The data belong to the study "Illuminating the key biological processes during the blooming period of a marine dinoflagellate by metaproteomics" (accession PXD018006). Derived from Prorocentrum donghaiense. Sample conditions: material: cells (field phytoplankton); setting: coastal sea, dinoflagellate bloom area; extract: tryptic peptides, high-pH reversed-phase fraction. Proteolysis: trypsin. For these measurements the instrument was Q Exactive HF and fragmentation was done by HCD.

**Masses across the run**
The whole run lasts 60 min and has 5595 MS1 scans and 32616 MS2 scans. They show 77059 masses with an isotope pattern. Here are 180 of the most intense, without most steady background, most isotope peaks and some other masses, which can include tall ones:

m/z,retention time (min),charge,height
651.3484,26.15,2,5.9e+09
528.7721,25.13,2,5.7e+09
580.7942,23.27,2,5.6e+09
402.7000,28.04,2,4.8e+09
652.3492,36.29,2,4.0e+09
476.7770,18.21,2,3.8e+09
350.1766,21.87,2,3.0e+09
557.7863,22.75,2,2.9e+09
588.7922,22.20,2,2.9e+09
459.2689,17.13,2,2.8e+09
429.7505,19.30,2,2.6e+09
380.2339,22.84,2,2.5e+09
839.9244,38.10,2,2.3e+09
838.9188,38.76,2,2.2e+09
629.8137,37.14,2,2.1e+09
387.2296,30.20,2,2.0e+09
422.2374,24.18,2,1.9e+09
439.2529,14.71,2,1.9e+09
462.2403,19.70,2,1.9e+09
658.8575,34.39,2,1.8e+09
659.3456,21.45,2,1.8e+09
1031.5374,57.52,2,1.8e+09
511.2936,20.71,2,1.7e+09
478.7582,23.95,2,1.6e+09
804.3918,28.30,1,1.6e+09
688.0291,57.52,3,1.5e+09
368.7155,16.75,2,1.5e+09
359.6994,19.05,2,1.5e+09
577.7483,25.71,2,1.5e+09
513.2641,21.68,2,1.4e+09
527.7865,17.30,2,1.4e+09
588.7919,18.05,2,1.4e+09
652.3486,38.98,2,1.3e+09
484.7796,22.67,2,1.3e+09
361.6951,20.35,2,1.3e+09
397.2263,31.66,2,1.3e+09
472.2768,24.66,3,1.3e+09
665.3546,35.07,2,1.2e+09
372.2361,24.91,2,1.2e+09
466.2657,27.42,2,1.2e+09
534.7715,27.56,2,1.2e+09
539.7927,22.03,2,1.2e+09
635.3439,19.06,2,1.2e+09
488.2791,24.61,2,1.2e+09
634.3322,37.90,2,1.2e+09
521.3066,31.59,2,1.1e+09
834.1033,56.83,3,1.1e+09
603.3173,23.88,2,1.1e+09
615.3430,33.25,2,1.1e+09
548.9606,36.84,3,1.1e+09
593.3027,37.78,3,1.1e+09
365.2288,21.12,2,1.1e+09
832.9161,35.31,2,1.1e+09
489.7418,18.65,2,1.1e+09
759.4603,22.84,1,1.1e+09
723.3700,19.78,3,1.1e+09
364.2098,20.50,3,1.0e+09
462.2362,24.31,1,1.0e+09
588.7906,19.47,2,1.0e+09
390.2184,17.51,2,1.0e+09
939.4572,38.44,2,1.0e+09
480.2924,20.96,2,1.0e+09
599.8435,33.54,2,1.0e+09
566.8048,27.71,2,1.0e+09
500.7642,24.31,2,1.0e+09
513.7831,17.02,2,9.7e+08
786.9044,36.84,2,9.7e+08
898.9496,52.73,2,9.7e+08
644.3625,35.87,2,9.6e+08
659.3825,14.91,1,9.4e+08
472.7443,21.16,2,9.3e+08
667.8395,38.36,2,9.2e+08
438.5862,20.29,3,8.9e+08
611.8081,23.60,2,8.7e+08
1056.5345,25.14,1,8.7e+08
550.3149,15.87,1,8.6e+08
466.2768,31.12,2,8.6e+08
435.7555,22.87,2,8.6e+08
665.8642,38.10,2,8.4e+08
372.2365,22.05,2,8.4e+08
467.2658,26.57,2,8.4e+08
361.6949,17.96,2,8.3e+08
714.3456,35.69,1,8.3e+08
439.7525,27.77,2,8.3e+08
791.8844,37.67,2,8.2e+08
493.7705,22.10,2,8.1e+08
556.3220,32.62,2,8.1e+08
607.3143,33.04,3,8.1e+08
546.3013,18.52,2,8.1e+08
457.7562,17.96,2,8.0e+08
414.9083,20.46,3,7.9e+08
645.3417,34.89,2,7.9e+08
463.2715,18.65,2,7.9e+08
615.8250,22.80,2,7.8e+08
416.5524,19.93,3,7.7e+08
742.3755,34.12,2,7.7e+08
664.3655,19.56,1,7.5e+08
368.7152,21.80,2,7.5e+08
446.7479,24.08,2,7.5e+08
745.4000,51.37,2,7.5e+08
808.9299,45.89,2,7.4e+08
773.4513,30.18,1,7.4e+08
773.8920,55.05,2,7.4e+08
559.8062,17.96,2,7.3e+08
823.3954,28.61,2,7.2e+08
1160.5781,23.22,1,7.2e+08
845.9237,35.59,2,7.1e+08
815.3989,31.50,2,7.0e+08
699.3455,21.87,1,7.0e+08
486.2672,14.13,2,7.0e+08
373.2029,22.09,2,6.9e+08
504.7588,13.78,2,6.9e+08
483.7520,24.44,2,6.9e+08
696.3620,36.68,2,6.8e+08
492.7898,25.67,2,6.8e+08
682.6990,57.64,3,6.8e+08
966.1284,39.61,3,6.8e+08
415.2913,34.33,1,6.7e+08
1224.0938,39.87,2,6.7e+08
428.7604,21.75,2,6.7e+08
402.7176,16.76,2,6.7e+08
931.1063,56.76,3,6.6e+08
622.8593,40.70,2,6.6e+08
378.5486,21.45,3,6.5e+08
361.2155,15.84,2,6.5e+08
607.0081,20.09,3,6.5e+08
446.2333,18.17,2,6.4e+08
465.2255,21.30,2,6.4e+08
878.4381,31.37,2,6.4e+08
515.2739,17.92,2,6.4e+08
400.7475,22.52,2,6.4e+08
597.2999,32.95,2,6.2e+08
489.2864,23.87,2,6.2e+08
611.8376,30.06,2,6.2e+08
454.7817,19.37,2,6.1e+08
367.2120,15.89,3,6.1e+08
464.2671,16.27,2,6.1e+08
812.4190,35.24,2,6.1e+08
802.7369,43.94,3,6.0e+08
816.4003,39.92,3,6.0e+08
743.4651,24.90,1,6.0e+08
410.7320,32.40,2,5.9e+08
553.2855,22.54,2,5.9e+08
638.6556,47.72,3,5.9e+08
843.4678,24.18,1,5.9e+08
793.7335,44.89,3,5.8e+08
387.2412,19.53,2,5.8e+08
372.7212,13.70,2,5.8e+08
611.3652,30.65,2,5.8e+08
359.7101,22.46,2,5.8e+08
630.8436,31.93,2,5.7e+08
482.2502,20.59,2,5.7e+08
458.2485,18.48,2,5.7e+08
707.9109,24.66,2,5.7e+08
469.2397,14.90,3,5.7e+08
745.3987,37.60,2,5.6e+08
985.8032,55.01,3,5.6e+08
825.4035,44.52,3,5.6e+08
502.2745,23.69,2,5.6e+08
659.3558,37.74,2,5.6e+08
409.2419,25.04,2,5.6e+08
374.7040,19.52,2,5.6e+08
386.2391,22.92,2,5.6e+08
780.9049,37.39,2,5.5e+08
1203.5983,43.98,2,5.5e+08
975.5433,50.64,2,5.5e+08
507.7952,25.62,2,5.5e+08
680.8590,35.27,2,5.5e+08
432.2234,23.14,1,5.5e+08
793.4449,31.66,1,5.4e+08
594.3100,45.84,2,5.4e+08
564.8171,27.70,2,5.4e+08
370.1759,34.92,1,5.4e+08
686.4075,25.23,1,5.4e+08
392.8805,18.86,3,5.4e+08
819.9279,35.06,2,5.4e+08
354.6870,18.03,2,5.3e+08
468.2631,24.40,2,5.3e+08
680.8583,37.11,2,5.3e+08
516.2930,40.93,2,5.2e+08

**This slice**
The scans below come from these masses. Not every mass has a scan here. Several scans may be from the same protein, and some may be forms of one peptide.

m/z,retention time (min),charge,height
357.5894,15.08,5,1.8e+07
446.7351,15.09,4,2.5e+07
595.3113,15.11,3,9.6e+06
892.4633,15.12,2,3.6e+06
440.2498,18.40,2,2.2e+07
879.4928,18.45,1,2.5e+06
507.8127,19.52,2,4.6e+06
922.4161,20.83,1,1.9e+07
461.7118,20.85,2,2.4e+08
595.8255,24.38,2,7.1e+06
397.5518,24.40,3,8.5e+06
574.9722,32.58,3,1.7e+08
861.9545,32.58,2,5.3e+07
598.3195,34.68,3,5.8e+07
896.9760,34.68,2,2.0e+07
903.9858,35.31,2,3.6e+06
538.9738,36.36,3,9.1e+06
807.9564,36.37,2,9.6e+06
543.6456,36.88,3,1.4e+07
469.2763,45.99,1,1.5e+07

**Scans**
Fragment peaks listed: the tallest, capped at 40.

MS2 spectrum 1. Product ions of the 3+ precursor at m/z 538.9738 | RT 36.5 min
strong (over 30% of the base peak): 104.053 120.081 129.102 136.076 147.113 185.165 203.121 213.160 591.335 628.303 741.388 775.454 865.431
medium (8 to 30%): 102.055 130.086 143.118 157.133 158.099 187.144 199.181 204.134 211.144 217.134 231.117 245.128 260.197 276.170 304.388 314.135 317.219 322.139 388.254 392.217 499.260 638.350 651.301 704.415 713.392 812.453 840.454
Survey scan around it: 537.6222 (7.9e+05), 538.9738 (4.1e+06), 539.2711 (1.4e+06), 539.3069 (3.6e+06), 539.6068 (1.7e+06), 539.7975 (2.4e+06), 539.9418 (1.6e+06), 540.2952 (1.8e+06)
Annotated peaks: y1 = 147.11, y2 = 260.20, y5 = 591.34, y6 = 704.42, y7 = 775.45, b4 = 499.26, b5 = 628.30, b6 = 741.39, b7 = 840.45, y1-H2O = 129.10, y1-NH3 = 130.09, b2-NH3++ = 120.08, a6 = 713.39, imm. E = 102.06
Top candidate: VRQDELVAITETIK
P(correct): 0.99
Runners-up: nothing close

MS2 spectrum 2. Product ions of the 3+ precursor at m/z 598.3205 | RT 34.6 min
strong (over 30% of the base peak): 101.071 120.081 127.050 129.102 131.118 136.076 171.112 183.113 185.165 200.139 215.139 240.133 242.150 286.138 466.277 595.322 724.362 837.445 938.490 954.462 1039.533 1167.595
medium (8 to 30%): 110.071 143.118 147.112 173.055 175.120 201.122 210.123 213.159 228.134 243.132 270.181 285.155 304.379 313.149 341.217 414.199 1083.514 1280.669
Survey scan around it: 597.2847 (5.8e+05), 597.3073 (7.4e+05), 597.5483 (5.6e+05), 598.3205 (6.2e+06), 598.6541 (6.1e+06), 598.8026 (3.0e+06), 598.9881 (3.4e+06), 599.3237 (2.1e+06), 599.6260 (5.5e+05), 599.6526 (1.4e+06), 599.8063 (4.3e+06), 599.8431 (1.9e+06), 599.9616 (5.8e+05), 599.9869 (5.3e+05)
Annotated peaks: y1 = 147.11, y3 = 466.28, y4 = 595.32, y5 = 724.36, y6 = 837.45, y7 = 938.49, y8 = 1039.53, y10 = 1167.60, y11 = 1280.67, b2 = 173.06, b3 = 286.14, b4 = 414.20, y1-H2O = 129.10, IGA internal = 242.15, VIG internal = 270.18, LQV internal = 341.22, imm. Q = 101.07, imm. Y = 136.08
Top candidate: GDLQVIGATTIEEYRK
P(correct): 0.99
Runners-up: nothing close

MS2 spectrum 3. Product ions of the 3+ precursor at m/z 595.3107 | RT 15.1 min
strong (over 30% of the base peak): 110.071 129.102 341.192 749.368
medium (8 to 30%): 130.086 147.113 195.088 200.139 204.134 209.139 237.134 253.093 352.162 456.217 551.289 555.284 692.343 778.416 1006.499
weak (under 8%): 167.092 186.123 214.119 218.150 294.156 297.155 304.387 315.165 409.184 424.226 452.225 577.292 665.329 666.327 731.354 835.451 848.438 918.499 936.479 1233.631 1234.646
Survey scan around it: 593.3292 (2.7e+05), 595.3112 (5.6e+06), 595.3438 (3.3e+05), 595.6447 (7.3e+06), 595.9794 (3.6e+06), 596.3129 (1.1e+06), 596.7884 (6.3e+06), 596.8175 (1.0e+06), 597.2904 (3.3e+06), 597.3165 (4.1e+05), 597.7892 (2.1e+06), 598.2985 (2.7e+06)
Annotated peaks: y1 = 147.11, y2 = 204.13, y3 = 341.19, y4 = 456.22, y5 = 555.28, y6 = 692.34, y7 = 749.37, y8 = 848.44, y10 = 1006.50, y12 = 1233.63, b2 = 200.14, b3 = 315.17, b4 = 452.23, b5 = 551.29, b6 = 665.33, b7 = 778.42, b8 = 835.45, b9 = 936.48, y1-H2O = 129.10, y1-NH3 = 130.09, y2-H2O = 186.12, y7-H2O = 731.35, b3-H2O = 297.16, a4 = 424.23, GH-CO internal = 167.09, GH internal = 195.09, HV-CO internal = 209.14, VN internal = 214.12, HV internal = 237.13, DH internal = 253.09, VGH internal = 294.16, DHV internal = 352.16, GHVD internal = 409.18, imm. H = 110.07, y12 iso1 = 1234.65
Top candidate: AKDHVNLGTVGHVDHGK
P(correct): 0.99
Runners-up: nothing close

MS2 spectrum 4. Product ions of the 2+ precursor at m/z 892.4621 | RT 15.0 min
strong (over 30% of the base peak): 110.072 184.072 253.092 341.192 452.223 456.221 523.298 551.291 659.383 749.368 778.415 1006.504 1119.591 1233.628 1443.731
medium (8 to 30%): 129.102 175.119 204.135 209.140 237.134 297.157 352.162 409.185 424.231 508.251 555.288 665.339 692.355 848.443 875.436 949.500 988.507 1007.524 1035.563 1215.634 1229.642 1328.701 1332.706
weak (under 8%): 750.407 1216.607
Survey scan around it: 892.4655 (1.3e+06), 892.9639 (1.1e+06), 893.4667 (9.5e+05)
The same neutral mass as scan 3, at another charge and at about the same time. The peaks in common include scan 3's y3, y4, y5, y6, y7, y8, y10 and y12.
Annotated peaks: y2 = 204.14, y3 = 341.19, y4 = 456.22, y5 = 555.29, y6 = 692.36, y7 = 749.37, y8 = 848.44, y9 = 949.50, y10 = 1006.50, y11 = 1119.59, y12 = 1233.63, y13 = 1332.71, b4 = 452.22, b5 = 551.29, b6 = 665.34, b7 = 778.42, b10 = 1035.56, b12 = 1229.64, b13 = 1328.70, b14 = 1443.73, y1-H2O = 129.10, y10-H2O = 988.51, y12-H2O = 1215.63, y12-NH3 = 1216.61, b3-H2O = 297.16, a4 = 424.23, a5 = 523.30, HV-CO internal = 209.14, HV internal = 237.13, DH internal = 253.09, DHV internal = 352.16, GHVD internal = 409.19, imm. H = 110.07
Top candidate: AKDHVNLGTVGHVDHGK
P(correct): 0.99
Runners-up: nothing close

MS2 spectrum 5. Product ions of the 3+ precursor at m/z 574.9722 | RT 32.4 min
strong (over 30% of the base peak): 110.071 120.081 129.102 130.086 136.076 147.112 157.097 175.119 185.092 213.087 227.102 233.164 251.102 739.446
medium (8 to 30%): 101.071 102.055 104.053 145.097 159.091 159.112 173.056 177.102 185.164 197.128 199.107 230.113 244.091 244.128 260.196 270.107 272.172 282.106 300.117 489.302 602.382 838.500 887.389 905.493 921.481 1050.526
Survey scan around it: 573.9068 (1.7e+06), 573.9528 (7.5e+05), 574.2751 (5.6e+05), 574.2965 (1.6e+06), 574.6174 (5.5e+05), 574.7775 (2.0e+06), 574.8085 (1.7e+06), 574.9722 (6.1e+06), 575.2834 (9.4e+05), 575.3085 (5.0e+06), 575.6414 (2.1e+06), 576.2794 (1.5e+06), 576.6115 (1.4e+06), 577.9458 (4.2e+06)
Annotated peaks: y1 = 147.11, y2 = 260.20, y4 = 489.30, y5 = 602.38, y6 = 739.45, b2 = 185.09, b3 = 300.12, y1-H2O = 129.10, y1-NH3 = 130.09, b3-H2O = 282.11, a2 = 157.10, GAT internal = 230.11, DGA internal = 244.09, ATA internal = 244.13, PDG internal = 270.11, imm. Q = 101.07, imm. H = 110.07
Top candidate: SPDGATADGLVHITQIK
P(correct): 0.99
Runners-up: nothing close

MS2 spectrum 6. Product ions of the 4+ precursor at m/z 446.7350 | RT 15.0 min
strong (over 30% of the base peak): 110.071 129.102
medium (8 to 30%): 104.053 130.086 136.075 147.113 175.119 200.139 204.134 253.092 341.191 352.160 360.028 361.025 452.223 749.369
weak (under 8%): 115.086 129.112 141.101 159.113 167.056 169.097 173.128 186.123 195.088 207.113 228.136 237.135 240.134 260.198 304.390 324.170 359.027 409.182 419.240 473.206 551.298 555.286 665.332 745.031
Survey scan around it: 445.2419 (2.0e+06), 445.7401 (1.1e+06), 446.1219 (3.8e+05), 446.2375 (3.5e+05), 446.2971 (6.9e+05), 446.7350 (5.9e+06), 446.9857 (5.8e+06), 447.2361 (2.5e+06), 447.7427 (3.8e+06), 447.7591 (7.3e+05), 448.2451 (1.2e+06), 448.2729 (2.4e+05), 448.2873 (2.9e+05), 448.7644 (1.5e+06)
The same neutral mass as scan 3, in a different charge state and at about the same time. Recurring here: scan 3's b4, b5, b6, y1, y2, y3, y5 and y7.
Annotated peaks: y1 = 147.11, y2 = 204.13, y3 = 341.19, y5 = 555.29, y7 = 749.37, b2 = 200.14, b4 = 452.22, b5 = 551.30, b6 = 665.33, y1-H2O = 129.10, y1-NH3 = 130.09, y2-H2O = 186.12, y3-NH3 = 324.17, DHV internal = 352.16, GHVD internal = 409.18, imm. H = 110.07
Top candidate: AKDHVNLGTVGHVDHGK
P(correct): 0.99
Runners-up: nothing close

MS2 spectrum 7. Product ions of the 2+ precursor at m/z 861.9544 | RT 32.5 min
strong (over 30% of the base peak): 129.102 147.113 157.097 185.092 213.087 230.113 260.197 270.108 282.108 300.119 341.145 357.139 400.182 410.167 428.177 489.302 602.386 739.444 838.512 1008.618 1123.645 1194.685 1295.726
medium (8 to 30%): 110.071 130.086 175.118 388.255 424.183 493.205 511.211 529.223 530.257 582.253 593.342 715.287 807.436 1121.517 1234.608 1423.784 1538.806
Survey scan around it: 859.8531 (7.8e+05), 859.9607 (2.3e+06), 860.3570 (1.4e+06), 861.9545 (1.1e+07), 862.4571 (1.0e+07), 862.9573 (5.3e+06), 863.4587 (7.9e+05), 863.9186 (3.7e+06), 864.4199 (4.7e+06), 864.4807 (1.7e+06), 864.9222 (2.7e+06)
Same neutral mass as scan 5, at another charge and at about the same time. Shared peaks include scan 5's b2, b3, y1, y2, y4, y5 and y6.
Annotated peaks: y1 = 147.11, y2 = 260.20, y3 = 388.26, y4 = 489.30, y5 = 602.39, y6 = 739.44, y7 = 838.51, y9 = 1008.62, y10 = 1123.65, y11 = 1194.69, y12 = 1295.73, y14 = 1423.78, y15 = 1538.81, b2 = 185.09, b3 = 300.12, b4 = 357.14, b5 = 428.18, b6 = 529.22, b8 = 715.29, b12 = 1121.52, b13 = 1234.61, y1-H2O = 129.10, y1-NH3 = 130.09, b3-H2O = 282.11, b5-H2O = 410.17, b6-H2O = 511.21, b7-H2O = 582.25, a2 = 157.10, a5 = 400.18, PD internal = 213.09, TQ internal = 230.11, PDG internal = 270.11, PDGA internal = 341.15, imm. H = 110.07
Top candidate: SPDGATADGLVHITQIK
P(correct): 0.99
Runners-up: nothing close

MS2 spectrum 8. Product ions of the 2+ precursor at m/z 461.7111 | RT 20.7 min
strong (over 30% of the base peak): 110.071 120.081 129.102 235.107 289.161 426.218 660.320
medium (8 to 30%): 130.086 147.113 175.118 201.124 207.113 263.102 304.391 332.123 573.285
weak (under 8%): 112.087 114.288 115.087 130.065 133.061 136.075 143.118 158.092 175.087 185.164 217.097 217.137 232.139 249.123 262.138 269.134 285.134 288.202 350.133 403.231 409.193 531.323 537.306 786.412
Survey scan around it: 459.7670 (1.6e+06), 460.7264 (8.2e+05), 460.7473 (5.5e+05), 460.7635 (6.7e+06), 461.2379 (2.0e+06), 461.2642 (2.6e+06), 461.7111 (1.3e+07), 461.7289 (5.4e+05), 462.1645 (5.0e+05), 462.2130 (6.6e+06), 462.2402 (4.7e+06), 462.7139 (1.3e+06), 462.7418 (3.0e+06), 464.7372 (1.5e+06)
Annotated peaks: y1 = 175.12, y2 = 232.14, y3 = 289.16, y4 = 426.22, y5 = 573.29, y6 = 660.32, b2 = 263.10, b3 = 350.13, y1-NH3 = 158.09, y4-NH3 = 409.19, b3-H2O = 332.12, a2 = 235.11, FH internal = 285.13, imm. H = 110.07, imm. R-NH3 = 112.09, imm. F = 120.08
Top candidate: DFSFHGGR
P(correct): 0.99
Runners-up: nothing close

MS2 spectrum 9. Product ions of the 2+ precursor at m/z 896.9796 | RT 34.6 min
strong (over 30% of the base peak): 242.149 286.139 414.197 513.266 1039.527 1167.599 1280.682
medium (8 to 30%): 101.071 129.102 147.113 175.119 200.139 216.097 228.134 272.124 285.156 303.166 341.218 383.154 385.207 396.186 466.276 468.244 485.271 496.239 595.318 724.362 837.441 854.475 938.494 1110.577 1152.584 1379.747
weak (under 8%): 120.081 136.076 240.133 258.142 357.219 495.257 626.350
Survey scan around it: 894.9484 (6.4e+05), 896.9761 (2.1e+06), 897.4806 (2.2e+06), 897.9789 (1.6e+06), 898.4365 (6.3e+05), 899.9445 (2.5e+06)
Same neutral mass as scan 2, in a different charge state and at about the same time. The peaks in common include that scan's y1, y3, y4, y5, y6, y7, y10 and y11.
Annotated peaks: y1 = 147.11, y3 = 466.28, y4 = 595.32, y5 = 724.36, y6 = 837.44, y7 = 938.49, y9 = 1110.58, y10 = 1167.60, y11 = 1280.68, y12 = 1379.75, b3 = 286.14, b4 = 414.20, b5 = 513.27, b6 = 626.35, y1-H2O = 129.10, b4-H2O = 396.19, b5-H2O = 495.26, b5-NH3 = 496.24, a3 = 258.14, a5 = 485.27, QV-CO internal = 200.14, QV internal = 228.13, LQ internal = 242.15, LQV internal = 341.22, imm. Q = 101.07, imm. Y = 136.08
Top candidate: GDLQVIGATTIEEYRK
P(correct): 0.99
Runners-up: nothing close

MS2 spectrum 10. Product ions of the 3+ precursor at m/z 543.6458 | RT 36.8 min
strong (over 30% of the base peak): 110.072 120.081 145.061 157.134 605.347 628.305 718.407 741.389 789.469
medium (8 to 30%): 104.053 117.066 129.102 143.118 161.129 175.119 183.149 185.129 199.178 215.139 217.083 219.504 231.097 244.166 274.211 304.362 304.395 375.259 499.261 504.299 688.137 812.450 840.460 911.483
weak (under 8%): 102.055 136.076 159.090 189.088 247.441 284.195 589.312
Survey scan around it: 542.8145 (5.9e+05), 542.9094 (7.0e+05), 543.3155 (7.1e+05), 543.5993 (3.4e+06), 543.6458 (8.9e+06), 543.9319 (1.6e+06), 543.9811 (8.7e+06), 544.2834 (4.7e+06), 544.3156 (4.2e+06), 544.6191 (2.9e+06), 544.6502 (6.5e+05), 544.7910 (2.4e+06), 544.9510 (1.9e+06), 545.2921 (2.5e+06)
Annotated peaks: none made
Top candidate: unassigned

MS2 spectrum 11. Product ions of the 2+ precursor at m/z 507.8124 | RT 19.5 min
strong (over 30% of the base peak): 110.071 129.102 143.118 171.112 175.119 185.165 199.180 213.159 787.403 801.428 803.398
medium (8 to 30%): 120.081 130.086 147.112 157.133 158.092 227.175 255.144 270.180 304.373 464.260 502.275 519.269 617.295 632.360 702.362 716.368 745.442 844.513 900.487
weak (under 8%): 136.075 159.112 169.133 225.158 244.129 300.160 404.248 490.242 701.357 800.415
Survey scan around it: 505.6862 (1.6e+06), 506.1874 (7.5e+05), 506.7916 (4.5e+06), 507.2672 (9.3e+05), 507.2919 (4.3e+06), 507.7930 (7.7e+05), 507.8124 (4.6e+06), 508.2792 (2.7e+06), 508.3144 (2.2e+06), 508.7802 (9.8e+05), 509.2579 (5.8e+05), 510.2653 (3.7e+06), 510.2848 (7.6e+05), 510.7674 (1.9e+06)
Annotated peaks: y1 = 147.11, y3 = 404.25, y5 = 632.36, y6 = 745.44, y7 = 844.51, b2 = 171.11, b3 = 270.18, y1-H2O = 129.10, y1-NH3 = 130.09, a2 = 143.12
Top candidate: VAVLLDKEK
P(correct): 0.95
Runners-up: nothing close

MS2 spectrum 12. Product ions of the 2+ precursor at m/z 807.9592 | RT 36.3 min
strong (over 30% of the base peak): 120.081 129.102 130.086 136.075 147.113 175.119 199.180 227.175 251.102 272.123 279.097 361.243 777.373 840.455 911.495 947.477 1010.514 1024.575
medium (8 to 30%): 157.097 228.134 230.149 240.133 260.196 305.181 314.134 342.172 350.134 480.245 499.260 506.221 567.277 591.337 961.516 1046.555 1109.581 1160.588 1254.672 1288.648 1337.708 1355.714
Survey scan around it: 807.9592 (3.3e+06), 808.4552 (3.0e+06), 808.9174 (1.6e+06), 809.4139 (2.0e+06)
The same neutral mass as scan 1, at another charge and at about the same time. Shared peaks include that scan's b4, b7, y1, y2 and y5.
Annotated peaks: y1 = 147.11, y2 = 260.20, y3 = 361.24, y5 = 591.34, b4 = 499.26, b7 = 840.46, b8 = 911.50, b9 = 1024.58, b11 = 1254.67, b12 = 1355.71, y1-H2O = 129.10, y1-NH3 = 130.09, b12-H2O = 1337.71
Top candidate: VRQDELVAITETIK
P(correct): 0.99
Runners-up: nothing close

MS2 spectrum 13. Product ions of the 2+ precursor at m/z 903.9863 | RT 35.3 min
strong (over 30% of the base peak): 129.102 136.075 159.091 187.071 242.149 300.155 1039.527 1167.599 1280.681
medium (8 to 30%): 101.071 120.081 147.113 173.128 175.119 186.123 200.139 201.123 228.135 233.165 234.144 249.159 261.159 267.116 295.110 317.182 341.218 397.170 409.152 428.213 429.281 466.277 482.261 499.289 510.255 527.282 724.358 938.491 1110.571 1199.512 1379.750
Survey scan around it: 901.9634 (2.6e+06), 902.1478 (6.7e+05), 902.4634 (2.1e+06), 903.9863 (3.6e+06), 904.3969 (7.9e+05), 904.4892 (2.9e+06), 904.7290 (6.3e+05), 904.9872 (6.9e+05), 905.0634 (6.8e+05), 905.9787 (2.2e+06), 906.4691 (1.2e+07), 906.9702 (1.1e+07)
Annotated peaks: none made
Top candidate: no reliable match

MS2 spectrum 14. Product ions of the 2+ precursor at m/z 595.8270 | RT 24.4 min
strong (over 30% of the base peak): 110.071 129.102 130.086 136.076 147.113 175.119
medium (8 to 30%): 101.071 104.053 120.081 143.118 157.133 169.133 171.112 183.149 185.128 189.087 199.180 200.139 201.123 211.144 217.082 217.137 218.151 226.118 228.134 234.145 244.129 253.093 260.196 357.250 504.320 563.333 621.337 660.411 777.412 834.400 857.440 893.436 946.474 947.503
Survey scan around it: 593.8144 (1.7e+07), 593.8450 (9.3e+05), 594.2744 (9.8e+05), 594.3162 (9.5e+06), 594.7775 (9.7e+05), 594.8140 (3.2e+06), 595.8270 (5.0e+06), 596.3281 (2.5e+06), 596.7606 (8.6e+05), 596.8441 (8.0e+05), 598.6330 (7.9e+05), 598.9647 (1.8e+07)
Annotated peaks: y1 = 147.11, y2 = 260.20, y3 = 357.25, y4 = 504.32, y6 = 660.41, b2 = 217.08, b8 = 834.40, y1-H2O = 129.10, y1-NH3 = 130.09, a2 = 189.09, imm. F = 120.08
Top candidate: TDADKGVFPLK
P(correct): 0.99
Runners-up: nothing close

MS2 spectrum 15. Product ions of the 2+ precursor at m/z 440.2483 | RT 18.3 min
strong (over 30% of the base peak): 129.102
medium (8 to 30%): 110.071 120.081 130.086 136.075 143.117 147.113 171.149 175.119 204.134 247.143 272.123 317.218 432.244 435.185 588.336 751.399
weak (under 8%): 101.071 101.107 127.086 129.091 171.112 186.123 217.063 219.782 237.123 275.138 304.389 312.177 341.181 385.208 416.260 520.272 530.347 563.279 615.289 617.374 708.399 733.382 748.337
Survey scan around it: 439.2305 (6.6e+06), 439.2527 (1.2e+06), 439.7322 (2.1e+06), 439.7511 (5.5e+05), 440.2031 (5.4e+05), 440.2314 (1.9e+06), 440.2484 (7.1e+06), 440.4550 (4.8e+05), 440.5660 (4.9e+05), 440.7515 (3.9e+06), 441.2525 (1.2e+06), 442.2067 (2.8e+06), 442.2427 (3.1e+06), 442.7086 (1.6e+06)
Annotated peaks: y1 = 147.11, y2 = 204.13, y3 = 317.22, y4 = 432.24, y6 = 588.34, y7 = 751.40, b5 = 563.28, b7 = 733.38, y1-H2O = 129.10, y1-NH3 = 130.09, y2-H2O = 186.12, b2-NH3 = 275.14, a1 = 101.11, LG-CO internal = 143.12, LG internal = 171.11, GVD internal = 272.12, GVDL internal = 385.21, YGVD internal = 435.19, imm. Y = 136.08
Top candidate: KYGVDLGK
P(correct): 0.99
Runners-up: nothing close

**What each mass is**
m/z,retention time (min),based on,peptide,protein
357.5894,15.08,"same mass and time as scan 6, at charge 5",AKDHVNLGTVGHVDHGK,Elongation factor Tu (A0ABN9TR53)
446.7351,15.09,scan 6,AKDHVNLGTVGHVDHGK,Elongation factor Tu (A0ABN9TR53)
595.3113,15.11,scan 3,AKDHVNLGTVGHVDHGK,Elongation factor Tu (A0ABN9TR53)
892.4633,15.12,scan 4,AKDHVNLGTVGHVDHGK,Elongation factor Tu (A0ABN9TR53)
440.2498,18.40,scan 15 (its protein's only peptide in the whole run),KYGVDLGK,40S ribosomal protein S8 (A0ABN9UNF4) (rests on one peptide)
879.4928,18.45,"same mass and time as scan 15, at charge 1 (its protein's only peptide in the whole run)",KYGVDLGK,40S ribosomal protein S8 (A0ABN9UNF4) (rests on one peptide)
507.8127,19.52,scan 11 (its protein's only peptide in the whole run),VAVLLDKEK,Uncharacterized protein (A0ABN9RF58) (rests on one peptide)
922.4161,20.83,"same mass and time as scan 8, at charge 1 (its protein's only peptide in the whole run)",DFSFHGGR,Uncharacterized protein (A0ABN9TTK7) (rests on one peptide)
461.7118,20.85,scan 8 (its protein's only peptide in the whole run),DFSFHGGR,Uncharacterized protein (A0ABN9TTK7) (rests on one peptide)
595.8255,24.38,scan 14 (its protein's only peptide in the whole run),TDADKGVFPLK,Isoleucyl-tRNA synthetase (A0ABN9S303) (rests on one peptide)
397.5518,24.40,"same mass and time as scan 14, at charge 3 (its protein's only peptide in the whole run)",TDADKGVFPLK,Isoleucyl-tRNA synthetase (A0ABN9S303) (rests on one peptide)
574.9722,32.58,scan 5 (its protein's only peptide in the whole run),SPDGATADGLVHITQIK,S1 motif domain-containing protein (A0ABN9V3B6) (rests on one peptide)
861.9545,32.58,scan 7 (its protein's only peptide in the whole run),SPDGATADGLVHITQIK,S1 motif domain-containing protein (A0ABN9V3B6) (rests on one peptide)
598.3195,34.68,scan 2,GDLQVIGATTIEEYRK,Uncharacterized protein (A0ABN9W273)
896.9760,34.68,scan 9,GDLQVIGATTIEEYRK,Uncharacterized protein (A0ABN9W273)
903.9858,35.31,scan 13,not assigned,-
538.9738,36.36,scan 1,VRQDELVAITETIK,a variant or close relative of Uncharacterized protein (A0ABN9TV18)
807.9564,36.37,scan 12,VRQDELVAITETIK,a variant or close relative of Uncharacterized protein (A0ABN9TV18)
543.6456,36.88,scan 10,not assigned,-
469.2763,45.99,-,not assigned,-